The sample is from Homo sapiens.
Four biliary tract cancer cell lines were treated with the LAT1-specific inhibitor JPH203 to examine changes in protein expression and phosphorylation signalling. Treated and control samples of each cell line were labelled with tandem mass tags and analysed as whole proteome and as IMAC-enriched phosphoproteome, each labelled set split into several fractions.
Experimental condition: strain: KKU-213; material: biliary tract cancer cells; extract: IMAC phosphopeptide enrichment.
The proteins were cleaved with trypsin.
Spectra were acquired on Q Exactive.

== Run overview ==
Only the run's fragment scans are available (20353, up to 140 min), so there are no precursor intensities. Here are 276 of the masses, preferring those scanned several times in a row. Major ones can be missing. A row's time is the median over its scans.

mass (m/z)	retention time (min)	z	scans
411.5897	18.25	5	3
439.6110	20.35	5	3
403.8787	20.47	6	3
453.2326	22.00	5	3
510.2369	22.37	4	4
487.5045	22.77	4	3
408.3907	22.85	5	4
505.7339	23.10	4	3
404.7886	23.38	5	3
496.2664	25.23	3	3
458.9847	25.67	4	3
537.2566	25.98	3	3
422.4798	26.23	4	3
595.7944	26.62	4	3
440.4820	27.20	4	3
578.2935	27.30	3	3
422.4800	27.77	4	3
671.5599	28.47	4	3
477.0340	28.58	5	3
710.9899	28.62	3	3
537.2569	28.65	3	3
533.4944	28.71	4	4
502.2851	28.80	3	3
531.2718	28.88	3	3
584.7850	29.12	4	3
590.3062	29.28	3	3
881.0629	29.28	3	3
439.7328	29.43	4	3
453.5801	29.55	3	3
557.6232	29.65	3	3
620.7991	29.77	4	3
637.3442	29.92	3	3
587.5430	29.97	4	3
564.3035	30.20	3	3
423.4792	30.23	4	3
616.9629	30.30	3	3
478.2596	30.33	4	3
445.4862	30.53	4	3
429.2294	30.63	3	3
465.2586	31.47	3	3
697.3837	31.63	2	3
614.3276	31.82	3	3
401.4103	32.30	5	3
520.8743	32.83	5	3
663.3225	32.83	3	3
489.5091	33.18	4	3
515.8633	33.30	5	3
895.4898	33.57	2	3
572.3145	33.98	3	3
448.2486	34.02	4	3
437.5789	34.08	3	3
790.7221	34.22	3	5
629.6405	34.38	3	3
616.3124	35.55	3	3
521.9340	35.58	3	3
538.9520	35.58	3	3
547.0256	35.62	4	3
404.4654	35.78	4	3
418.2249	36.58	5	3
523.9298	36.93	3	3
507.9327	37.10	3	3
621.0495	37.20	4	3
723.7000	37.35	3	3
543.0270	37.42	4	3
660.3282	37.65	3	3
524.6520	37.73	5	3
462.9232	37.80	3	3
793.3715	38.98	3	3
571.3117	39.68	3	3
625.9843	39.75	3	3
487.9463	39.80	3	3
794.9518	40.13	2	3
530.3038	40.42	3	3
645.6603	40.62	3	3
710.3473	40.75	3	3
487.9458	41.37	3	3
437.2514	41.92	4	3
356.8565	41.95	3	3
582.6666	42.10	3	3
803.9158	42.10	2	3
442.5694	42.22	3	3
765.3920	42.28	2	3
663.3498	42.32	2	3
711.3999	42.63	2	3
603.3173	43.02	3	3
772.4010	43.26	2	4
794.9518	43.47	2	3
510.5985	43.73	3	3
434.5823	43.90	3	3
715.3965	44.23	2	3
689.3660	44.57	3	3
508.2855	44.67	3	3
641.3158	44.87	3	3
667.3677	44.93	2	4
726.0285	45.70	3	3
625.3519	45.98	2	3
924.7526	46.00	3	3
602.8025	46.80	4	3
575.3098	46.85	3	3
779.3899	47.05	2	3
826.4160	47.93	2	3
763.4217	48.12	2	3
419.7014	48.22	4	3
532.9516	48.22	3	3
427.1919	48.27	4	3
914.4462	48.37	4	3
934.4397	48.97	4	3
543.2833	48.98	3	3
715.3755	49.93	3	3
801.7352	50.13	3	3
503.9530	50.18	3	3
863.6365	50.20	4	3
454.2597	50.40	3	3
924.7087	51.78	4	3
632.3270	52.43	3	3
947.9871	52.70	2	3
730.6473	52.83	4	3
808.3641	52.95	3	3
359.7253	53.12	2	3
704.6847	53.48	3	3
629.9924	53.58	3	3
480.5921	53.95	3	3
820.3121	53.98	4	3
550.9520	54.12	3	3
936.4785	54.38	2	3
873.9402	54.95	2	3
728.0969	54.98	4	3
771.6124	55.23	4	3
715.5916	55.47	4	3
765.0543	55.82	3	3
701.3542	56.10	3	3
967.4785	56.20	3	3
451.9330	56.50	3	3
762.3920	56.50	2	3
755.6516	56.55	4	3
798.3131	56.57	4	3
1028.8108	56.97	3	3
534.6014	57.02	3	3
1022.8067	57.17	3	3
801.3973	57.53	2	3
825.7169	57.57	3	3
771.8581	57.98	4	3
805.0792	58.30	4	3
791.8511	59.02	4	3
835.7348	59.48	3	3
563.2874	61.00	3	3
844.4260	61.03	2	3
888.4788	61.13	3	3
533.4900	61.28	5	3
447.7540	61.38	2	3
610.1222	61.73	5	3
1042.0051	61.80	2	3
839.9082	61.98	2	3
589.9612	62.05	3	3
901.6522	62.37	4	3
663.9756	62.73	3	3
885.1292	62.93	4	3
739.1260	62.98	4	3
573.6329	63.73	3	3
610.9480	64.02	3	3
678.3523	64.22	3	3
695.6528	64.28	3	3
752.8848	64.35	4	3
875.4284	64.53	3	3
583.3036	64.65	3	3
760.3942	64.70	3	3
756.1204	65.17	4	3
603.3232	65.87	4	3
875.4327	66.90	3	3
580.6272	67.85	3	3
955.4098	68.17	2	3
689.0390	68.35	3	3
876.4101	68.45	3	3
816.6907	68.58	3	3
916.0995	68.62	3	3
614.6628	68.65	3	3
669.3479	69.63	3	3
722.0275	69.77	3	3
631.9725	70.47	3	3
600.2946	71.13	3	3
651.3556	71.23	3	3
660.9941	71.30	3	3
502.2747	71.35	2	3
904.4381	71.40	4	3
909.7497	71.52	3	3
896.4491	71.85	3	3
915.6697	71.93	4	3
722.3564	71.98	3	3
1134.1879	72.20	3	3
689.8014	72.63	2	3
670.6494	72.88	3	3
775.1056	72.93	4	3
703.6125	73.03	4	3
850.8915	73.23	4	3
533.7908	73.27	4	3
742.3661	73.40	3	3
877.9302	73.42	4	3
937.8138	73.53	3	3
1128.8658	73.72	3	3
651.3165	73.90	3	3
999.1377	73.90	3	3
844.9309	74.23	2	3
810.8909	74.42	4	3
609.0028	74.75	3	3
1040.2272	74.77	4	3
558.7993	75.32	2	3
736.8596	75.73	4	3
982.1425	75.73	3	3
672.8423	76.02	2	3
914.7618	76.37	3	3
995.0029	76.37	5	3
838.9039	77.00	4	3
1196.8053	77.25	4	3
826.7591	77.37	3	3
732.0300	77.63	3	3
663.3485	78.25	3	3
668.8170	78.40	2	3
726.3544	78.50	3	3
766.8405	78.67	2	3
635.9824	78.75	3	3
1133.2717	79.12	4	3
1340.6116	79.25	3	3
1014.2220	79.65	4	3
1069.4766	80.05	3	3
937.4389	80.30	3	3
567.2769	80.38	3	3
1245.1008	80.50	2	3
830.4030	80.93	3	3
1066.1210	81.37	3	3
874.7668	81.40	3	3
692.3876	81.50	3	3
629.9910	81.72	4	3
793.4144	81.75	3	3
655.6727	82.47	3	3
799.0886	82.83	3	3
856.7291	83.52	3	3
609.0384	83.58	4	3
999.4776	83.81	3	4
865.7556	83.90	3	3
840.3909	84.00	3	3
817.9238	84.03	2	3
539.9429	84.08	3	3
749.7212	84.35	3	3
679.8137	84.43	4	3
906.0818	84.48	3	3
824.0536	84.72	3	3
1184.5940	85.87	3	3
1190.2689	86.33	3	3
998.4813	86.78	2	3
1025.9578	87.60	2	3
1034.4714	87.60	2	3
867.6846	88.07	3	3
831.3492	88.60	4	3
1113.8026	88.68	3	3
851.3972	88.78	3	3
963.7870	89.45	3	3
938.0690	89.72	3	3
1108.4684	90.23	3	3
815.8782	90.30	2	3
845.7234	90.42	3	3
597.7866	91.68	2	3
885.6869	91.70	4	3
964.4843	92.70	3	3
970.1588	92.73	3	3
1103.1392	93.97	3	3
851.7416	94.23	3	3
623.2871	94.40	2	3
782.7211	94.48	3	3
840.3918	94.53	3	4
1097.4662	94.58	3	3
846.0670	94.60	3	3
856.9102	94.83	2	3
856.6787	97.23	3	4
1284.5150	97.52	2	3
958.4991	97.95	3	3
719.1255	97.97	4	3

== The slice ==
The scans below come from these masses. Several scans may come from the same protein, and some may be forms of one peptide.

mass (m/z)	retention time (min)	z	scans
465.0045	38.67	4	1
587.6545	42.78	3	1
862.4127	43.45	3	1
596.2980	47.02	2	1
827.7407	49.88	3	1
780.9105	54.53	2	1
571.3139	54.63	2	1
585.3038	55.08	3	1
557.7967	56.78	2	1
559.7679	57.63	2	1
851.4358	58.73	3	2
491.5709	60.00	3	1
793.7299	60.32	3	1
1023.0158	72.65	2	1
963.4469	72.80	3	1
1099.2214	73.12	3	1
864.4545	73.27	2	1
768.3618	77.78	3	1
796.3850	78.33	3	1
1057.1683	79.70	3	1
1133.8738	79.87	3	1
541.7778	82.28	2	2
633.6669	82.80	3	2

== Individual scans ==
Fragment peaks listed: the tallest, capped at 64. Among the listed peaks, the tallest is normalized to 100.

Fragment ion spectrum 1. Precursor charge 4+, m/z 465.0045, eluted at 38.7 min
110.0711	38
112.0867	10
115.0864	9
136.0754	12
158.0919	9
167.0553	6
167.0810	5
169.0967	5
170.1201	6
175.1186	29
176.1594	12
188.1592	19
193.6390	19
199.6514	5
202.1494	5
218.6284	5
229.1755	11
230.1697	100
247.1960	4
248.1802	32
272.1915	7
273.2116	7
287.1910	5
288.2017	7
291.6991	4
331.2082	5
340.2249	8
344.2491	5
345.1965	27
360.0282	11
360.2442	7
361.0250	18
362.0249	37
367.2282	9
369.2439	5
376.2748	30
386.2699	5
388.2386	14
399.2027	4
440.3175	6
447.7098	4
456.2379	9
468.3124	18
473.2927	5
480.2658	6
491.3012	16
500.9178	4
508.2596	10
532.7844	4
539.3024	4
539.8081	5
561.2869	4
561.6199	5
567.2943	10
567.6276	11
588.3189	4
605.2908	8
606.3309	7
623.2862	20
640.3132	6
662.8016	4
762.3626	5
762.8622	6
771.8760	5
Matches:
1) [TMT6plex]-DYDRDK[TMT6plex]DDK[TMT6plex] [99%]
From: Reticulocalbin-1 (RCN1, Q15293)
Fragment ions: {"immonium R-NH3": 112.09, "immonium Y": 136.08, "whole tag": 230.17, "b1+": 345.20, "y1+": 376.27, "b5++": 447.71, "b7+++": 456.24, "y2-H2O+": 473.29, "a2+": 480.27, "y2+": 491.30, "b2+": 508.26, "y5++": 539.81, "y3-H2O+": 588.32, "y3+": 606.33, "b3+": 623.29, "b4-NH3+": 762.36}

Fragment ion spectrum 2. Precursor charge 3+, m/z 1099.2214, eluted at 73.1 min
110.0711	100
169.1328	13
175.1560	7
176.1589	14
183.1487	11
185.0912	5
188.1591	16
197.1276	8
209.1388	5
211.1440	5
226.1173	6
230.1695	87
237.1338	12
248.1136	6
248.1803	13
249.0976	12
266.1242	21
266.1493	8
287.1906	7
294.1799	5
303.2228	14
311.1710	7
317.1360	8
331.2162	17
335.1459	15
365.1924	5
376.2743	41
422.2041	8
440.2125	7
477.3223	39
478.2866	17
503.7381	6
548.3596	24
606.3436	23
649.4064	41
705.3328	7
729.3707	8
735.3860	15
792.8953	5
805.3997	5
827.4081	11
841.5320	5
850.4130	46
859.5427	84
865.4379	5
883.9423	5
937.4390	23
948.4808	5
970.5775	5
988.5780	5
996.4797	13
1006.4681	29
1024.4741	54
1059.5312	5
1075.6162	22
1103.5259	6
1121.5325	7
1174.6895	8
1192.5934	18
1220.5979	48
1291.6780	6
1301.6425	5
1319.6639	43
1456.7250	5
Matches:
1) [TMT6plex]-TFQEDSSPVVHQS[Phospho]LQEVSEPLTATK[TMT6plex] [99%]
From: Tyrosine-protein phosphatase non-receptor type 14 (PTPN14, Q15678)
Fragment ions: {"immonium H": 110.07, "int PV-CO": 169.13, "int PL-CO": 183.15, "int SP": 185.09, "int PV": 197.13, "int VH-CO": 209.14, "int PL": 211.14, "whole tag": 230.17, "int VH": 237.13, "int HQ": 266.12, "a1+": 303.22, "b1+": 331.22, "int VHQ": 365.19, "y1+": 376.27, "y2+": 477.32, "b2+": 478.29, "y3+": 548.36, "b3+": 606.34, "y4+": 649.41, "b4+": 735.39, "b12++": 792.90, "b13-H3PO4++": 827.41, "y6-H2O+": 841.53, "b5+": 850.41, "y6+": 859.54, "b14-H3PO4++": 883.94, "b6+": 937.44, "y7-H2O+": 970.58, "y7+": 988.58, "a7+": 996.48, "b7-H2O+": 1006.47, "b7+": 1024.47, "y8+": 1075.62, "b8-H2O+": 1103.53, "b8+": 1121.53, "y9+": 1174.69, "b9+": 1220.60, "a10+": 1291.68, "b10+": 1319.66, "b11+": 1456.73}

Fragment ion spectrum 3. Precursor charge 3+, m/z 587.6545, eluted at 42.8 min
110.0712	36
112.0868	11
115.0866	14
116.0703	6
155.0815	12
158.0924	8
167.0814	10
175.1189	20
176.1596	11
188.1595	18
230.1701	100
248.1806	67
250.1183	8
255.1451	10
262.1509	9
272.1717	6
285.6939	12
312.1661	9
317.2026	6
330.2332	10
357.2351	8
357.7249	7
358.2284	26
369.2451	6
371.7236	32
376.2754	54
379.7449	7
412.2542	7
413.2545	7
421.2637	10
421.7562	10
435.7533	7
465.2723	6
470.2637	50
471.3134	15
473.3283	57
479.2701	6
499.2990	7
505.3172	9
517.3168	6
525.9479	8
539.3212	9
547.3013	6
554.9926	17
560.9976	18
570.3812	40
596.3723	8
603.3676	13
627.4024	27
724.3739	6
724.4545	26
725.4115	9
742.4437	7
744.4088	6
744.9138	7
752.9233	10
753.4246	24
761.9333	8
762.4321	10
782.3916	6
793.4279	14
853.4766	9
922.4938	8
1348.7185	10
Matches:
1) [TMT6plex]-QLDRQS[Phospho]PGPPK[TMT6plex] [99%]
From: Transmembrane protein 132A (TMEM132A, Q24JP5)
Fragment ions: {"immonium R-NH3": 112.09, "int PG": 155.08, "whole tag": 230.17, "y3++": 285.69, "a1+": 330.23, "b1+": 358.23, "b4++": 371.72, "y1+": 376.28, "b5++": 435.75, "b6-H3PO4++": 470.26, "b2+": 471.31, "y2+": 473.33, "y8-H3PO4++": 539.32, "b8-H3PO4++": 547.30, "prec-H3PO4+++": 554.99, "y3+": 570.38, "y4+": 627.40, "y5+": 724.45, "b4-NH3+": 725.41, "b4+": 742.44, "b5-NH3+": 853.48}

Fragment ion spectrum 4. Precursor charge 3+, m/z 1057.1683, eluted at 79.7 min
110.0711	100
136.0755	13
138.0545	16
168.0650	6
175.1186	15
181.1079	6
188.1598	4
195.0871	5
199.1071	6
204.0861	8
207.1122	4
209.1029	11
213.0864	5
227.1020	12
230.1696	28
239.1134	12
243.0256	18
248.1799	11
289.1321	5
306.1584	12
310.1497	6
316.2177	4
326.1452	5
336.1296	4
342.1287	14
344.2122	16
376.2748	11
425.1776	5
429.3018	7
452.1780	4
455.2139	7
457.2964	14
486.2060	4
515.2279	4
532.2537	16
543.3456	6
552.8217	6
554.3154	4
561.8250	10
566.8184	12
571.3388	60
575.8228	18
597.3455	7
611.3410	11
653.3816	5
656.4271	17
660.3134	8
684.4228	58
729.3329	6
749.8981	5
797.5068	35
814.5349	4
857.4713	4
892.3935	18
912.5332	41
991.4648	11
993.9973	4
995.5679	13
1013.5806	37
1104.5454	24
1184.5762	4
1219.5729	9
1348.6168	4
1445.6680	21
Matches:
1) [TMT6plex]-NLNIINTHAYNQPEDLVYS[Phospho]QPEMR at M+1 [98%]
From: Tyrosine-protein phosphatase non-receptor type 14 (PTPN14, Q15678)
Fragment ions: {"immonium H": 110.07, "immonium Y": 136.08, "y1+": 175.12, "int HA-CO": 181.11, "int PE-CO": 199.11, "int HA": 209.10, "int PE": 227.10, "whole tag": 230.17, "int TH": 239.11, "y2-NH3+": 289.13, "y2+": 306.16, "int THA": 310.15, "a1+": 316.22, "int PED": 342.13, "b1+": 344.21, "a2+": 429.30, "int PEDL": 455.21, "b2+": 457.30, "int HAYN": 486.21, "y4-NH3+": 515.23, "y4+": 532.25, "a3+": 543.35, "b3-NH3+": 554.32, "b8-NH3++": 566.82, "b3+": 571.34, "a4+": 656.43, "y5+": 660.31, "b4+": 684.42, "y6-H3PO4+": 729.33, "b5+": 797.51, "y7-H3PO4+": 892.39, "y8-H3PO4+": 991.46, "b7-NH3+": 995.57, "y9-H3PO4+": 1104.55, "y10-H3PO4+": 1219.57, "y11-H3PO4+": 1348.62, "y12-H3PO4+": 1445.67}

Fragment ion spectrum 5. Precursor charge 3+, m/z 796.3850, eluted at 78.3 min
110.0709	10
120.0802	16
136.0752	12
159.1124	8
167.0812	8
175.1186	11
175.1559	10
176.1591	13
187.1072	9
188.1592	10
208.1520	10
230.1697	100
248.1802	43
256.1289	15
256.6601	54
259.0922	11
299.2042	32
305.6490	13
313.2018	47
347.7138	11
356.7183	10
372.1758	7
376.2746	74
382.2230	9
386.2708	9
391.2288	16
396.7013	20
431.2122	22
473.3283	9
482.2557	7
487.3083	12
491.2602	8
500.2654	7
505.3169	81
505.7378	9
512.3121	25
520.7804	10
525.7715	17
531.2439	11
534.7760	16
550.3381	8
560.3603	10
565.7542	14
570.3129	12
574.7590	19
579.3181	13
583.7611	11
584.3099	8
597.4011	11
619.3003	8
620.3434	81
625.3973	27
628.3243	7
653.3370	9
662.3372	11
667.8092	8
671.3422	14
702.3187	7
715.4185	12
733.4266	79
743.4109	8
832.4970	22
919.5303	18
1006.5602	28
Matches:
1) [TMT6plex]-RGS[Phospho]IS[Phospho]SMSSVSSVLDEK[TMT6plex] [55%]
2) [TMT6plex]-RGS[Phospho]ISS[Phospho]MSSVSSVLDEK[TMT6plex] [35%]
The site of the modification is ambiguous.
From: Rabenosyn-5 (RBSN, Q9H1K0)
Fragment ions for the leading candidate: {"int SV-CO": 159.11, "int SV": 187.11, "whole tag": 230.17, "b3-H3PO4++": 256.66, "b3++": 305.65, "b4-H3PO4++": 313.20, "y1+": 376.27, "b1+": 386.27, "b5-H3PO4++": 396.70, "y2-H2O+": 487.31, "y2+": 505.32, "b7-H3PO4++": 505.74, "b3-H3PO4+": 512.31, "y3+": 620.34, "b4-H3PO4+": 625.40, "y4-H2O+": 715.42, "y4+": 733.43, "y5+": 832.50, "y6+": 919.53, "y7+": 1006.56}

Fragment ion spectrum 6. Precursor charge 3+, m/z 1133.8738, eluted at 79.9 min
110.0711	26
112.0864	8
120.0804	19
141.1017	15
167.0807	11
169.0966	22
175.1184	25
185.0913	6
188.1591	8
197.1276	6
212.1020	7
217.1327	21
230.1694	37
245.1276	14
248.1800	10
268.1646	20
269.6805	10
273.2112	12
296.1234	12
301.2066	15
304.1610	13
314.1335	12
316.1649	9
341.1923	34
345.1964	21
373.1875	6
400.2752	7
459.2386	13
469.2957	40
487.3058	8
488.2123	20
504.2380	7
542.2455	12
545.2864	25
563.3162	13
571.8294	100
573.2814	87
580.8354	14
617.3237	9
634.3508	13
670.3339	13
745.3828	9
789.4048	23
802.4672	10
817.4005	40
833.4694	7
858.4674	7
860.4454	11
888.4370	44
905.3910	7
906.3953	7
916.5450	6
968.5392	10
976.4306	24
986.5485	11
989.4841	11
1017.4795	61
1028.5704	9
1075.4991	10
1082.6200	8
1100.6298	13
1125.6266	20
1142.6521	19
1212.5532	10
Matches:
1) [TMT6plex]-DGGNPFAEPSELDNPFQDPAVIQHRPS[Phospho]R [90%]
From: Secretory carrier-associated membrane protein 3 (SCAMP3, O14828)
Fragment ions: {"immonium H": 110.07, "immonium R-NH3": 112.09, "immonium F": 120.08, "int PA-CO": 141.10, "int PS-H2O": 167.08, "int PA": 169.10, "y1+": 175.12, "int PS": 185.09, "int NP": 212.10, "int PF-CO": 217.13, "whole tag": 230.17, "int PF": 245.13, "int PAV": 268.16, "int EPS-H2O": 296.12, "int EPS": 314.13, "int PFA": 316.16, "y3-H3PO4+": 341.19, "b1+": 345.20, "int PFQ": 373.19, "b3+": 459.24, "int PFQD": 488.21, "int PSELD": 542.25, "a4+": 545.29, "y10-H3PO4++": 571.83, "b4+": 573.28, "y5-H3PO4+": 634.35, "b5+": 670.33, "a6+": 789.40, "b6+": 817.40, "a7+": 860.45, "b7+": 888.44, "a8+": 989.48, "b8+": 1017.48, "y10-H3PO4+": 1142.65}

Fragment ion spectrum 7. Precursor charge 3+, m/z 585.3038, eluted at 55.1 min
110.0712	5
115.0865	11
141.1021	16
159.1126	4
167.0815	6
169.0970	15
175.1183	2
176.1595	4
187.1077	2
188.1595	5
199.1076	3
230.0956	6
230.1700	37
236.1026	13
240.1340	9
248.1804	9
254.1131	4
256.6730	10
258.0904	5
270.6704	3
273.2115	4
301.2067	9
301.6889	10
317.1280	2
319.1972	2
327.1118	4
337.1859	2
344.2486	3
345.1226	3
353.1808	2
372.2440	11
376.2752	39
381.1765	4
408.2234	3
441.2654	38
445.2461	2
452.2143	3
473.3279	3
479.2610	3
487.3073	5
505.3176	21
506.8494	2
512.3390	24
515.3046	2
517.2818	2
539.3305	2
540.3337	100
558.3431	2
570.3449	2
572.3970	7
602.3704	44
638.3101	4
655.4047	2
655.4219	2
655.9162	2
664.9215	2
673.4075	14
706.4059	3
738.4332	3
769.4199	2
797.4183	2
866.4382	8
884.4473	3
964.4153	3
Matches:
1) [TMT6plex]-AAS[Phospho]VPC[Carbamidomethyl]SVAPEK[TMT6plex] [99%]
From: Protein FAM117A (FAM117A, Q9C073)
Fragment ions: {"int AP-CO": 141.10, "int SV-CO": 159.11, "int AP": 169.10, "int SV": 187.11, "int PC[Carbamidomethyl]-CO": 230.10, "whole tag": 230.17, "int PC[Carbamidomethyl]": 258.09, "a1+": 273.21, "b1+": 301.21, "y3++": 301.69, "int PC[Carbamidomethyl]S-H2O": 327.11, "a2+": 344.25, "int PC[Carbamidomethyl]S": 345.12, "b2+": 372.24, "y1+": 376.28, "b3-H3PO4+": 441.27, "y2-H2O+": 487.31, "y2+": 505.32, "b4-H3PO4+": 540.33, "y3+": 602.37, "b4+": 638.31, "y4+": 673.41, "b6-H3PO4+": 797.42, "b7-H3PO4+": 884.45, "b7-H2O+": 964.42}

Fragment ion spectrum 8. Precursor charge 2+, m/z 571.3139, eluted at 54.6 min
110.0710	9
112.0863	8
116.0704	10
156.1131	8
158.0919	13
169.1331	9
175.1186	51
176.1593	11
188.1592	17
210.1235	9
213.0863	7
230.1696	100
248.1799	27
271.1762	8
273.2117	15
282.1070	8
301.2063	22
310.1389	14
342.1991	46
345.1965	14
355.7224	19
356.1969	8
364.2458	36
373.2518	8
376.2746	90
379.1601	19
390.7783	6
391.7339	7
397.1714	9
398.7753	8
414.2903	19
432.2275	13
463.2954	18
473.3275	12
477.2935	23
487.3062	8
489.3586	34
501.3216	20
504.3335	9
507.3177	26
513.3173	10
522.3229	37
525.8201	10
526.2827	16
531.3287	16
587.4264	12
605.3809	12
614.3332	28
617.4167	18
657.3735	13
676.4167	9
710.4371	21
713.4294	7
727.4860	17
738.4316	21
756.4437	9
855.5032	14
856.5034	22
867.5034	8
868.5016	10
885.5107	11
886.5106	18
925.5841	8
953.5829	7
Matches:
1) [TMT6plex]-ALSSS[Phospho]VIR [60%]
2) [TMT6plex]-ALSS[Phospho]SVIR [35%]
The site of the modification is ambiguous.
From: Neuroguidin (NGDN, Q8NEJ9)
Fragment ions for the leading candidate: {"immonium R-NH3": 112.09, "y1-NH3+": 158.09, "y1+": 175.12, "whole tag": 230.17, "y2-NH3+": 271.18, "a1+": 273.21, "b1+": 301.21, "b2+": 414.29, "a3+": 473.33, "b3+": 501.32, "prec-H3PO4++": 522.32, "b5-H3PO4+": 657.37, "b6-H3PO4+": 756.44}

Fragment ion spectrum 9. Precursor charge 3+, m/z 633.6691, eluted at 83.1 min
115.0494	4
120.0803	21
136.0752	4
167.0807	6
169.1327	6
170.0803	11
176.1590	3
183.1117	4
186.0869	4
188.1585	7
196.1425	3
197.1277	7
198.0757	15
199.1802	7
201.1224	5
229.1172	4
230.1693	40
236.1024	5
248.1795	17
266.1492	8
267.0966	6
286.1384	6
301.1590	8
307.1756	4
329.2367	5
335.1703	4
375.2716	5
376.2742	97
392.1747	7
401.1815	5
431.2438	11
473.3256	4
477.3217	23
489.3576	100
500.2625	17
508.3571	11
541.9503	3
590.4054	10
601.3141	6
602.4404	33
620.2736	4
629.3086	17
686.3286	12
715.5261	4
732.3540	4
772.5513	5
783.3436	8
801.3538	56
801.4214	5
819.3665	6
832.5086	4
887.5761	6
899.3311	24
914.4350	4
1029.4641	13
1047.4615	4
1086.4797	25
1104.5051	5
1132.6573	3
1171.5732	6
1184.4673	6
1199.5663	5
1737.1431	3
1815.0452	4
Matches:
1) [TMT6plex]-SNS[Phospho]EGDLDGLILK[TMT6plex] [98%]
From: Zinc finger protein 84 (ZNF84, P51523)
Fragment ions: {"int DL-CO": 201.12, "int DL": 229.12, "whole tag": 230.17, "int GDL": 286.14, "y1+": 376.27, "b2+": 431.24, "y2+": 489.36, "b3-H3PO4+": 500.26, "y3+": 602.44, "b4-H3PO4+": 629.31, "b5-H3PO4+": 686.33, "y4+": 715.53, "y5+": 772.55, "b6-H3PO4+": 801.35, "y6+": 887.58, "b6+": 899.33, "b7-H3PO4+": 914.44, "b8-H3PO4+": 1029.46, "b9-H3PO4+": 1086.48, "b9+": 1184.47, "b10-H3PO4+": 1199.57}

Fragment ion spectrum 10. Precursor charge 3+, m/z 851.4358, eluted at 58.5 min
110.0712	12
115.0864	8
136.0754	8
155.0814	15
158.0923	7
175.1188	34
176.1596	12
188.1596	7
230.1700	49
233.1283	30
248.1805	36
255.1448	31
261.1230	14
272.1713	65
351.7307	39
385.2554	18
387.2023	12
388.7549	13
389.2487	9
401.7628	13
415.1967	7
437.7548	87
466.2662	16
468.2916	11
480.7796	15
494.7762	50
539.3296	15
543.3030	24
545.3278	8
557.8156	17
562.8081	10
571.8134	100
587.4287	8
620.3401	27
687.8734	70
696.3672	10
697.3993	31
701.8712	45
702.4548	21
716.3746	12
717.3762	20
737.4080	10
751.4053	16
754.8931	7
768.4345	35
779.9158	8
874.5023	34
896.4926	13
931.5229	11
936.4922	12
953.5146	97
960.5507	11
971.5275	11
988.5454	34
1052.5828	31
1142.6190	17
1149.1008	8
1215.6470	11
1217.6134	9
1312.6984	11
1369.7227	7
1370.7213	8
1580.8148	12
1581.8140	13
Matches:
1) [TMT6plex]-IAMETRGLADSGQGSFTGQGIAR [75%]
From: Cyclic nucleotide-gated channel alpha-3 (CNGA3, Q16281), if the peptide is right
Fragment ions: {"y1-NH3+": 158.09, "y1+": 175.12, "whole tag": 230.17, "b6++": 466.27, "b7++": 494.78, "b3+": 545.33, "b11++": 687.87, "b12++": 716.37, "b6+": 931.52, "y9+": 936.49, "a7+": 960.55, "b7-NH3+": 971.53, "b7+": 988.55}

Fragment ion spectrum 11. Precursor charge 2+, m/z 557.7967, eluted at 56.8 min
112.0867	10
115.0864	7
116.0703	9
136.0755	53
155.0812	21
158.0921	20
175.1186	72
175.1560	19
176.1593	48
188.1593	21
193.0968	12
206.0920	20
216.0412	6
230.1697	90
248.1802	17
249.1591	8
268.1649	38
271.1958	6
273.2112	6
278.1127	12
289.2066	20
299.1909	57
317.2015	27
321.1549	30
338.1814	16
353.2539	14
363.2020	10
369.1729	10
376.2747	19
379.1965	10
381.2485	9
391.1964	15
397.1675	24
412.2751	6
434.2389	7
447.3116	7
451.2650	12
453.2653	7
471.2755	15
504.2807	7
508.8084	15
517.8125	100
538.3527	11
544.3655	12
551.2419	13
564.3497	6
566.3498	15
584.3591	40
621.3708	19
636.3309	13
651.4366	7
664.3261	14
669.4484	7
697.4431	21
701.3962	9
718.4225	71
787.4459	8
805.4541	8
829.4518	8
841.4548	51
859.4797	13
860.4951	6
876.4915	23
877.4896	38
Matches:
1) [TMT6plex]-S[Phospho]PGLIYR [99%]
From: Actin remodeling regulator NHS (NHS, Q6T4R5)
Fragment ions: {"immonium R-NH3": 112.09, "immonium Y": 136.08, "y1-NH3+": 158.09, "y1+": 175.12, "whole tag": 230.17, "int PGL": 268.16, "y2-NH3+": 321.15, "y2+": 338.18, "a1+": 369.17, "int PGLI": 381.25, "b1+": 397.17, "y3-NH3+": 434.24, "y3+": 451.27, "b3-H3PO4+": 453.27, "prec-H3PO4++": 508.81, "b3+": 551.24, "y4+": 564.35, "b4-H3PO4+": 566.35, "y5+": 621.37, "a4+": 636.33, "b4+": 664.33, "y6-NH3+": 701.40, "y6+": 718.42}

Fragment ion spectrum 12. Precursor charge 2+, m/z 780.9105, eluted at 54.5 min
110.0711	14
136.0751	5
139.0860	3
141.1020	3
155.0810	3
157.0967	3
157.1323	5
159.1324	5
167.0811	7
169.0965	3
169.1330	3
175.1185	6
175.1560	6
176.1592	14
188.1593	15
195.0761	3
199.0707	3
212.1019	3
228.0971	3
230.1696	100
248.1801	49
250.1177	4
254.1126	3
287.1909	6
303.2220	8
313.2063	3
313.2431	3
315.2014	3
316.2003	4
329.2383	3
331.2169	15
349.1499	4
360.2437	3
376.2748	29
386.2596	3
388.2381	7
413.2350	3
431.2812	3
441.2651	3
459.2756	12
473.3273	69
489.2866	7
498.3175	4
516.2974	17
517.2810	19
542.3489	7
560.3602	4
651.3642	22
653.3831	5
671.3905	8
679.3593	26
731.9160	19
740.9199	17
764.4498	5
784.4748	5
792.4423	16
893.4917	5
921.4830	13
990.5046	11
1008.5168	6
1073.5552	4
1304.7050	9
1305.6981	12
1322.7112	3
Matches:
1) [TMT6plex]-TQGYLES[Phospho]PK[TMT6plex] [99%]
From: Cyclic AMP-dependent transcription factor ATF-7 (ATF7, P17544)
Fragment ions: {"immonium Y": 136.08, "whole tag": 230.17, "a1+": 303.22, "b1+": 331.22, "int QGY": 349.15, "y1+": 376.27, "a2+": 431.28, "b2-H2O+": 441.27, "b2+": 459.28, "y2+": 473.33, "b3+": 516.30, "y3-H3PO4+": 542.35, "a4+": 651.36, "y4-H3PO4+": 671.39, "b4+": 679.36, "prec-H3PO4++": 731.92, "a5+": 764.45, "y5-H3PO4+": 784.47, "b5+": 792.44, "a6+": 893.49, "b6+": 921.48, "b7-H3PO4+": 990.50}

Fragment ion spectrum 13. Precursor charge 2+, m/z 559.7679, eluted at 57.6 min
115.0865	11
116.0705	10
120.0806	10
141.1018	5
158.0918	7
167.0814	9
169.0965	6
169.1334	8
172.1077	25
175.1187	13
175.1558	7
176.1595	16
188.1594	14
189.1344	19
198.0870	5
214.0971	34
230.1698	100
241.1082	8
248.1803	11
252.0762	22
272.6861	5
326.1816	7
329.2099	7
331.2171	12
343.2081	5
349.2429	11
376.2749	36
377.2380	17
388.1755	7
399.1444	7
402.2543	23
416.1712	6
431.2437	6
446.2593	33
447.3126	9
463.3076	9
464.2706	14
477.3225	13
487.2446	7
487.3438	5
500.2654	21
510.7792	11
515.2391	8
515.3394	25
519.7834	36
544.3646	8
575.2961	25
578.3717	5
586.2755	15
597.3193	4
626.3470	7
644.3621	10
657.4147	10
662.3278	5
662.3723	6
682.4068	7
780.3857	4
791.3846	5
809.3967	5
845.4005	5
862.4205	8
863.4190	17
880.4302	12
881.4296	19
Matches:
1) [TMT6plex]-S[Phospho]FPTMAR [60%]
2) [TMT6plex]-SFPT[Phospho]MAR [15%]
The site of the modification is ambiguous.
From: Protein virilizer homolog (VIRMA, Q69YN4), if the peptide is right
Fragment ions for the leading candidate: {"immonium F": 120.08, "y1-NH3+": 158.09, "y1+": 175.12, "whole tag": 230.17, "b2-H3PO4+": 446.26, "prec-H3PO4++": 510.78, "y5+": 575.30, "b4-H3PO4+": 644.36}

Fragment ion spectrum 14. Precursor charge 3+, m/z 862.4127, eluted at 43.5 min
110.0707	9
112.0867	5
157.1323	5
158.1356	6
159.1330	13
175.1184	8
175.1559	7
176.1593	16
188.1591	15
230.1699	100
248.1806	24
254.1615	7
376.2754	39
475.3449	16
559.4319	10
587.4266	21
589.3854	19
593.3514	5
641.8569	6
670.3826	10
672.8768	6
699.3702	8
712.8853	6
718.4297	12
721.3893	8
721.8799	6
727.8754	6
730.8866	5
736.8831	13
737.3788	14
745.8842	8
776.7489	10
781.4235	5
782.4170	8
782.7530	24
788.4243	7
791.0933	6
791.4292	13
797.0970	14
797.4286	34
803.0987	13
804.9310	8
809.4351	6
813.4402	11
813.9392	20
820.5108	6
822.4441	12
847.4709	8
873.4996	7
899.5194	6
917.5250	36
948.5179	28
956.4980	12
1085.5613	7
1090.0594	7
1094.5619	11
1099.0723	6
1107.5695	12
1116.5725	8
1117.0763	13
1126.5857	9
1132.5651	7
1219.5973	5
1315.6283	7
Matches:
1) [TMT6plex]-K[TMT6plex]C[Carbamidomethyl]TS[Phospho]PRSS[Phospho]DTEENVK[TMT6plex] [50%]
2) [TMT6plex]-K[TMT6plex]C[Carbamidomethyl]TS[Phospho]PRS[Phospho]SDTEENVK[TMT6plex] [30%]
3) [TMT6plex]-K[TMT6plex]C[Carbamidomethyl]TS[Phospho]PRSSDT[Phospho]EENVK[TMT6plex] [15%]
The site of the modification is ambiguous.
From: Myc proto-oncogene protein (MYC, P01106)
Fragment ions for the leading candidate: {"immonium R-NH3": 112.09, "whole tag": 230.17, "y1+": 376.28, "y2+": 475.34, "a1+": 559.43, "b1+": 587.43, "y3+": 589.39, "y4+": 718.43, "y11-H3PO4++": 736.88, "y11-H3PO4++ isotope": 737.38, "a3+": 820.51, "y5+": 847.47, "b4-H3PO4+": 917.53, "y6+": 948.52, "y8-H3PO4+": 1132.57, "y9-H3PO4+": 1219.60}

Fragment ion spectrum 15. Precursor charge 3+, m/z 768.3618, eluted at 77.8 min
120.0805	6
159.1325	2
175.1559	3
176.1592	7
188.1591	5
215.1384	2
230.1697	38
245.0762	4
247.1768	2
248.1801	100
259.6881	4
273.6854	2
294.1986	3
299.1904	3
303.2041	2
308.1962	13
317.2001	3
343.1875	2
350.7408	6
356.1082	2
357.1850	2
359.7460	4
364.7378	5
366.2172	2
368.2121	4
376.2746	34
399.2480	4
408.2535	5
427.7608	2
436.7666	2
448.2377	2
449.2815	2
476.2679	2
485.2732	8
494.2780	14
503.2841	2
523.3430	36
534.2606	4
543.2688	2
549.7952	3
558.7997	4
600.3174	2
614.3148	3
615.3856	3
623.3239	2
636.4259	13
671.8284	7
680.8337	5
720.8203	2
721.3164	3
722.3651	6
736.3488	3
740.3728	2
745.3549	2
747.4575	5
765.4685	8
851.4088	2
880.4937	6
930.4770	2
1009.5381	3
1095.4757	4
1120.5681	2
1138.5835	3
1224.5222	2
Matches: not identified

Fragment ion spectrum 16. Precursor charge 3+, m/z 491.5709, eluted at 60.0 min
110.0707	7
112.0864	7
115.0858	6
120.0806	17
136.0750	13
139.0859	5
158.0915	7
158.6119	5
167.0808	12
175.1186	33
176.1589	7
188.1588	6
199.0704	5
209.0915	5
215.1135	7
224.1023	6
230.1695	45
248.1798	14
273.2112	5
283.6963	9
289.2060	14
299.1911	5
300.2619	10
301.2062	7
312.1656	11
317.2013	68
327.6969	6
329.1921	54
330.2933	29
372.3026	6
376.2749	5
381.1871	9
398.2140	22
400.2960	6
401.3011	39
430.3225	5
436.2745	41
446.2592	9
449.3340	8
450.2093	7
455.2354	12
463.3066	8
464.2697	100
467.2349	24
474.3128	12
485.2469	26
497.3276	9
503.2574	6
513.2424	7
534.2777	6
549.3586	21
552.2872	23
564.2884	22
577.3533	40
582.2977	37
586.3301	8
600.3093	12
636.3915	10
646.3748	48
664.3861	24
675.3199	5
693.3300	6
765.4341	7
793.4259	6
Matches:
1) [TMT6plex]-SFLSEPSS[Phospho]PGR [95%]
2) [TMT6plex]-SFLSEPS[Phospho]SPGR [5%]
The site of the modification is ambiguous.
From: Protein virilizer homolog (VIRMA, Q69YN4)
Fragment ions for the leading candidate: {"immonium R-NH3": 112.09, "immonium F": 120.08, "y1-NH3+": 158.09, "y1+": 175.12, "y2-NH3+": 215.11, "whole tag": 230.17, "a1+": 289.21, "y3-NH3+": 312.17, "b1+": 317.20, "y3+": 329.19, "y4-H3PO4+": 398.21, "a2+": 436.27, "b2-H2O+": 446.26, "b2+": 464.27, "y5-H3PO4+": 485.25, "a3+": 549.36, "b3+": 577.35, "y6-H3PO4+": 582.30, "a4+": 636.39, "b4-H2O+": 646.37, "b4+": 664.39, "a5+": 765.43, "b5+": 793.43}

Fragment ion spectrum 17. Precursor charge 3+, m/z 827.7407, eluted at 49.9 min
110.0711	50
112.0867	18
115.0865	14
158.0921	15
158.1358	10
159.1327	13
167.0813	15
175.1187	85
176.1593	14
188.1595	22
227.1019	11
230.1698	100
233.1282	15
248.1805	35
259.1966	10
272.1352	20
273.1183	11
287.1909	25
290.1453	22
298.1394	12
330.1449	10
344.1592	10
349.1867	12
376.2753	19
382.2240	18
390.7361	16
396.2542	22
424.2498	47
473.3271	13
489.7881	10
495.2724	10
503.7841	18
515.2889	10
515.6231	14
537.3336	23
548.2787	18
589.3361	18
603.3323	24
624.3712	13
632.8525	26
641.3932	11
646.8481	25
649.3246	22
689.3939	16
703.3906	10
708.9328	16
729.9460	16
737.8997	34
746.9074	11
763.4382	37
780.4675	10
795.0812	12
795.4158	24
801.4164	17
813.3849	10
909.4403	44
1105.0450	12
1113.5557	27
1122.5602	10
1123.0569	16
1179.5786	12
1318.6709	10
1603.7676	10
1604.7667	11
Matches:
1) [TMT6plex]-GHLSRPEAQSLS[Phospho]PYTTSANR [99%]
From: Metastasis-associated protein MTA2 (MTA2, O94776)
Fragment ions: {"immonium H": 110.07, "immonium R-NH3": 112.09, "y1-NH3+": 158.09, "y1+": 175.12, "int PE": 227.10, "whole tag": 230.17, "a1+": 259.20, "y2-NH3+": 272.14, "int SAN": 273.12, "b1+": 287.19, "int PEA": 298.14, "b5-NH3++": 382.22, "b5++": 390.74, "a2+": 396.25, "b2+": 424.25, "b7-NH3++": 495.27, "b7++": 503.78, "b3+": 537.33, "y5+": 548.28, "b9++": 603.33, "b4+": 624.37, "b10++": 646.85, "y6+": 649.32, "b11++": 703.39, "b12-H3PO4++": 737.90, "b5-NH3+": 763.44, "b5+": 780.47, "prec-H3PO4+++": 795.08, "prec-H3PO4+++ isotope": 795.42, "y8+": 909.44, "y15-H3PO4+": 1603.77, "y15-H3PO4+ isotope": 1604.77}

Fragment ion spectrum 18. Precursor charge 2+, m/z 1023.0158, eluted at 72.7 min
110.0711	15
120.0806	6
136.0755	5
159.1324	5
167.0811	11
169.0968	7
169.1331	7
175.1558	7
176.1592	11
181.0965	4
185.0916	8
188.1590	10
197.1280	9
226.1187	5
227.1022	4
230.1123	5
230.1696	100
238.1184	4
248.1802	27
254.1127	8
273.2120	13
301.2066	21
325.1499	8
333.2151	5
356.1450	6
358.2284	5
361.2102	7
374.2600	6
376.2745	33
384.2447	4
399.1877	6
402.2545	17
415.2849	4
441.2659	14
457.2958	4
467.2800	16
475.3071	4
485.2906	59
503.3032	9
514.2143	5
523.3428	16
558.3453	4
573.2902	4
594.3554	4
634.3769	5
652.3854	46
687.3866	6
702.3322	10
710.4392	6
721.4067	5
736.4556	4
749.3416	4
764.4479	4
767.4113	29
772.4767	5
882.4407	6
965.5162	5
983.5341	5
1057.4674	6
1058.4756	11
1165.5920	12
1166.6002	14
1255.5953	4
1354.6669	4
Matches:
1) [TMT6plex]-ATTPSLPS[Phospho]VDN[Deamidated]EFK[TMT6plex] [70%]
From: Actin remodeling regulator NHS (NHS, Q6T4R5), if the peptide is right
Fragment ions: {"immonium F": 120.08, "whole tag": 230.17, "a1+": 273.21, "b1+": 301.21, "a2+": 374.26, "y1+": 376.27, "b2-H2O+": 384.24, "b2+": 402.25, "a3+": 475.31, "b3-H2O+": 485.29, "b3+": 503.30, "y2+": 523.34, "y3-H2O+": 634.38, "y3+": 652.39, "b5+": 687.39, "y4+": 767.41, "y5+": 882.44}

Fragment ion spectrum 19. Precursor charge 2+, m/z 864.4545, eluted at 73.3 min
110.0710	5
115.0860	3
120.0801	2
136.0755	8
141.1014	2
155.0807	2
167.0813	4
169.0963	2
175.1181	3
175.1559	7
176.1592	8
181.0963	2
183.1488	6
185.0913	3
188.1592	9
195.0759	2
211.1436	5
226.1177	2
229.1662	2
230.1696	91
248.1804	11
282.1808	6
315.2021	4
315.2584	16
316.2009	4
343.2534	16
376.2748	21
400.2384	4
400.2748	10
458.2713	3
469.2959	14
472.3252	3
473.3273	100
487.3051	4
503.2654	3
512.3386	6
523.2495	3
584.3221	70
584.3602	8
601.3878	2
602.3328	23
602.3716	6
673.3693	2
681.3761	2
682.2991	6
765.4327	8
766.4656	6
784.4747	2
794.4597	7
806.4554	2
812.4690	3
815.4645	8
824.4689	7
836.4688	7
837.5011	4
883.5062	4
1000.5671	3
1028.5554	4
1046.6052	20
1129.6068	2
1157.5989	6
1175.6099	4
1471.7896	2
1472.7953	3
Matches:
1) [TMT6plex]-IGS[Phospho]DPLAYEPK[TMT6plex] [99%]
From: Sodium/hydrogen exchanger 1 (SLC9A1, P19634)
Fragment ions: {"immonium Y": 136.08, "int PL-CO": 183.15, "int PL": 211.14, "whole tag": 230.17, "int PLA": 282.18, "a1+": 315.26, "b1+": 343.25, "y1+": 376.27, "b2+": 400.27, "b3-H3PO4+": 469.30, "y2+": 473.33, "b4-H3PO4+": 584.32, "y3-H2O+": 584.36, "y3+": 602.37, "b5-H3PO4+": 681.38, "b4+": 682.30, "y4+": 765.43, "b6-H3PO4+": 794.46, "prec-H3PO4++": 815.46, "y5+": 836.47, "b8-H3PO4+": 1028.56, "y7+": 1046.61, "b9-H3PO4+": 1157.60}

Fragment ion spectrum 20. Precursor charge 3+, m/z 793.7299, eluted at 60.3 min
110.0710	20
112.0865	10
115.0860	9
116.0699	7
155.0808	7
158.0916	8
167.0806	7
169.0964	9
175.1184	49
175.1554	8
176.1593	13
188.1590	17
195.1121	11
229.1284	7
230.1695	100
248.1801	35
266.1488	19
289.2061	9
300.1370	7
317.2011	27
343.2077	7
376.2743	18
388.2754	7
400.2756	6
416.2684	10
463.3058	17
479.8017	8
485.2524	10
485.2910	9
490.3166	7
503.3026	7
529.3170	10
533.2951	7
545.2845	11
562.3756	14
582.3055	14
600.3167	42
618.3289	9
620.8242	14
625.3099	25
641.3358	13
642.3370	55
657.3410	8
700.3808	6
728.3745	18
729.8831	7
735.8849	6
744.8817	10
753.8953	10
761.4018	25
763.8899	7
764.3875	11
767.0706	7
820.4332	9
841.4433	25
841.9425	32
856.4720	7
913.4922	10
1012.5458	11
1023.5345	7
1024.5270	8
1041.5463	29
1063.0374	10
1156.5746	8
Matches:
1) [TMT6plex]-SVS[Phospho]N[Deamidated]GALRQDQASLPPAMAR [90%]
From: Tyrosine-protein phosphatase non-receptor type 14 (PTPN14, Q15678)
Fragment ions: {"immonium R-NH3": 112.09, "y1-NH3+": 158.09, "int PA": 169.10, "y1+": 175.12, "int PP": 195.11, "y2-NH3+": 229.13, "whole tag": 230.17, "int PPA": 266.15, "a1+": 289.21, "int PAM": 300.14, "b1+": 317.20, "a2+": 388.28, "b2+": 416.27, "b3-H3PO4+": 485.29, "y5+": 545.28, "b4-H3PO4+": 600.32, "b10-H3PO4++": 620.82, "y6-NH3+": 625.31, "y6+": 642.34, "b5-H3PO4+": 657.34, "b6-H3PO4+": 728.37, "b13-H3PO4++": 763.89, "b13-H3PO4++ isotope": 764.39, "b14-H3PO4++": 820.43, "y16++": 841.44, "y16++ isotope": 841.94, "y9+": 913.49, "y10-H2O+": 1023.53, "y10-NH3+": 1024.53, "y10+": 1041.55, "y11+": 1156.57}

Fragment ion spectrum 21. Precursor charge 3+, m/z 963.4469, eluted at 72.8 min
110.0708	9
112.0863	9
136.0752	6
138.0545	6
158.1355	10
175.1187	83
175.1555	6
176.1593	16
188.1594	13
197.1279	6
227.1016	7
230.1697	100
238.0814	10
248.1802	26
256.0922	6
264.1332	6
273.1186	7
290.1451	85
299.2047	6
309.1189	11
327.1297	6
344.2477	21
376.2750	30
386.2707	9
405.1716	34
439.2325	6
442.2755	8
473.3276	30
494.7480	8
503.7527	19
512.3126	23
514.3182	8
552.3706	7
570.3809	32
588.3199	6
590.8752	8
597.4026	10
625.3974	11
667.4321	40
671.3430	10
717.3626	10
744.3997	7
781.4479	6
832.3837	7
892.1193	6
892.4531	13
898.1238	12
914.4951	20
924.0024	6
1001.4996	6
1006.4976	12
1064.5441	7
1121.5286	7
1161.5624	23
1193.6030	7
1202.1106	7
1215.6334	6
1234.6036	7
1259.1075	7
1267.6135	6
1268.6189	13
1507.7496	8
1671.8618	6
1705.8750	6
Matches:
1) [TMT6plex]-RGS[Phospho]IS[Phospho]SMSSVSSVLDEK[TMT6plex]DDDR [25%]
2) [TMT6plex]-RGS[Phospho]ISS[Phospho]MSSVSSVLDEK[TMT6plex]DDDR [20%]
3) [TMT6plex]-RGS[Phospho]ISSMS[Phospho]SVSSVLDEK[TMT6plex]DDDR [15%]
4) [TMT6plex]-RGS[Phospho]ISSMSS[Phospho]VSSVLDEK[TMT6plex]DDDR [10%]
The site of the modification is ambiguous.
From: Rabenosyn-5 (RBSN, Q9H1K0), if the peptide is right
Fragment ions for the leading candidate: {"immonium R-NH3": 112.09, "y1+": 175.12, "whole tag": 230.17, "y2-NH3+": 273.12, "y2+": 290.15, "b1+": 386.27, "y3+": 405.17, "y5++": 439.23, "y6-H2O++": 494.75, "y6++": 503.75, "b3-H3PO4+": 512.31, "int K[TMT6plex]DD": 588.32, "b4-H3PO4+": 625.40, "int DEK[TMT6plex]D": 717.36, "y6+": 1006.50, "y7+": 1121.53, "y8+": 1234.60, "y11+": 1507.75}

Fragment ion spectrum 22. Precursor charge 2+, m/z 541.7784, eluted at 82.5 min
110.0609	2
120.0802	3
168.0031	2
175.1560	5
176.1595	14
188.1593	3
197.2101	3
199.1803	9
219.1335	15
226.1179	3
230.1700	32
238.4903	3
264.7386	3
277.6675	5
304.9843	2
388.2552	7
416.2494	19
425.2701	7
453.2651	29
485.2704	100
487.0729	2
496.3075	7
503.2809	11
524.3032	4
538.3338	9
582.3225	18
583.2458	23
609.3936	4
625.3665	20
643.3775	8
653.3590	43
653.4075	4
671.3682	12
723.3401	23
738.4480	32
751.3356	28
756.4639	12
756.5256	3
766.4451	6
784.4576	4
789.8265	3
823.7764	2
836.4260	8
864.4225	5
Matches:
1) [TMT6plex]-WS[Phospho]PAIIS [99%]
From: Cyclin-Y (CCNY, Q8ND76)
Fragment ions: {"y2+": 219.13, "whole tag": 230.17, "a1+": 388.26, "b1+": 416.25, "b2-H3PO4+": 485.27, "b3-H3PO4+": 582.32, "b2+": 583.25, "b4-H3PO4+": 653.36, "a4+": 723.34, "b4+": 751.34, "b5-H3PO4+": 766.45, "a5+": 836.43, "b5+": 864.42}

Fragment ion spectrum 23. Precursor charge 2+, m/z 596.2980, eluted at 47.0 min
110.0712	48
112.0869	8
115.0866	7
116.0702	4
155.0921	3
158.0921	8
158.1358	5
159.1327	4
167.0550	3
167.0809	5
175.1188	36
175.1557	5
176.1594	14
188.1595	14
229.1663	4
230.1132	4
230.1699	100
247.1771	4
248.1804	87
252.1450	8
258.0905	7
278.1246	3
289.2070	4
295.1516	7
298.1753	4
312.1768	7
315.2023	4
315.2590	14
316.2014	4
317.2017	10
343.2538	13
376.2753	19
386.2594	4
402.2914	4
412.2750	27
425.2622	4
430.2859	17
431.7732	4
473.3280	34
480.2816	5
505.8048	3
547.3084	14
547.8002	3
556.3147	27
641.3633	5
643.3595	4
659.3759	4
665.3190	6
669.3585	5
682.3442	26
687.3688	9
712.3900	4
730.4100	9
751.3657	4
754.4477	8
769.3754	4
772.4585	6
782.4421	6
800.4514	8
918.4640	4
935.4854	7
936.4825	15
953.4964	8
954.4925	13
Matches:
1) [TMT6plex]-LS[Phospho]PC[Carbamidomethyl]LHR [99%]
From: Protein FAM117A (FAM117A, Q9C073)
Fragment ions: {"immonium H": 110.07, "immonium R-NH3": 112.09, "y1-NH3+": 158.09, "y1+": 175.12, "whole tag": 230.17, "y2-NH3+": 295.15, "y2+": 312.18, "a1+": 315.26, "b1+": 343.25, "b2-H3PO4+": 412.28, "y3+": 425.26, "prec-H3PO4++": 547.31, "y5-NH3+": 665.32, "b4-H3PO4+": 669.36, "y5+": 682.34, "y6-H3PO4+": 751.37, "b5-H3PO4+": 782.44}

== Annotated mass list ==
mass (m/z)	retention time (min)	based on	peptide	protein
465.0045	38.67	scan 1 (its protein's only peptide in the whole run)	[TMT6plex]-DYDRDK[TMT6plex]DDK[TMT6plex]	RCN1 (rests on one peptide)
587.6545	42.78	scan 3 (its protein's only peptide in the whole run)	[TMT6plex]-QLDRQS[Phospho]PGPPK[TMT6plex]	TMEM132A (rests on one peptide)
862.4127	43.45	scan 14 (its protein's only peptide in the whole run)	[TMT6plex]-K[TMT6plex]C[Carbamidomethyl]TS[Phospho]PRSS[Phospho]DTEENVK[TMT6plex] (site uncertain)	MYC (rests on one peptide)
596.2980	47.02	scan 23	[TMT6plex]-LS[Phospho]PC[Carbamidomethyl]LHR	FAM117A
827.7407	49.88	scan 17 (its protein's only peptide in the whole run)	[TMT6plex]-GHLSRPEAQSLS[Phospho]PYTTSANR	MTA2 (rests on one peptide)
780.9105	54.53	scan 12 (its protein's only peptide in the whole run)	[TMT6plex]-TQGYLES[Phospho]PK[TMT6plex]	ATF7 (rests on one peptide)
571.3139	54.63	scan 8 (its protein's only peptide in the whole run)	[TMT6plex]-ALSSS[Phospho]VIR (site uncertain)	NGDN (rests on one peptide)
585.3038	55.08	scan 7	[TMT6plex]-AAS[Phospho]VPC[Carbamidomethyl]SVAPEK[TMT6plex]	FAM117A
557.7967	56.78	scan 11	[TMT6plex]-S[Phospho]PGLIYR	NHS
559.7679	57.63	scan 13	[TMT6plex]-S[Phospho]FPTMAR (uncertain)	VIRMA, if the peptide is right
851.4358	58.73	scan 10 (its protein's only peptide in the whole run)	[TMT6plex]-IAMETRGLADSGQGSFTGQGIAR (uncertain)	CNGA3, if the peptide is right (rests on one peptide)
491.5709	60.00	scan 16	[TMT6plex]-SFLSEPSS[Phospho]PGR (site uncertain)	VIRMA
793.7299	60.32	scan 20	[TMT6plex]-SVS[Phospho]N[Deamidated]GALRQDQASLPPAMAR	PTPN14
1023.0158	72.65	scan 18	[TMT6plex]-ATTPSLPS[Phospho]VDN[Deamidated]EFK[TMT6plex] (uncertain)	NHS, if the peptide is right
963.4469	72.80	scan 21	[TMT6plex]-RGS[Phospho]IS[Phospho]SMSSVSSVLDEK[TMT6plex]DDDR (only a guess)	RBSN, if the peptide is right
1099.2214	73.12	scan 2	[TMT6plex]-TFQEDSSPVVHQS[Phospho]LQEVSEPLTATK[TMT6plex]	PTPN14
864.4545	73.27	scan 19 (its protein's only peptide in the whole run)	[TMT6plex]-IGS[Phospho]DPLAYEPK[TMT6plex]	SLC9A1 (rests on one peptide)
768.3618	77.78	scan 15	not assigned	-
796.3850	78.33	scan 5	[TMT6plex]-RGS[Phospho]IS[Phospho]SMSSVSSVLDEK[TMT6plex] (site uncertain)	RBSN
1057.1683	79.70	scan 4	[TMT6plex]-NLNIINTHAYNQPEDLVYS[Phospho]QPEMR at M+1	PTPN14
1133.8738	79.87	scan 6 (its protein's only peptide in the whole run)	[TMT6plex]-DGGNPFAEPSELDNPFQDPAVIQHRPS[Phospho]R	SCAMP3 (rests on one peptide)
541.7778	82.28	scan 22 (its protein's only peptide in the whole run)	[TMT6plex]-WS[Phospho]PAIIS	CCNY (rests on one peptide)
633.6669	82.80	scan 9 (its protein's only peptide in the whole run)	[TMT6plex]-SNS[Phospho]EGDLDGLILK[TMT6plex]	ZNF84 (rests on one peptide)

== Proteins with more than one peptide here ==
- Scans 2, 4 and 20: 3 peptides of Tyrosine-protein phosphatase non-receptor type 14 (PTPN14, Q15678). These scans cover residues 468-491, 608-632 and 758-777 of its 1187 residues.
- Scans 7 and 23: 2 peptides of Protein FAM117A (FAM117A, Q9C073). These scans cover residues 65-76 and 206-212 of its 453 residues.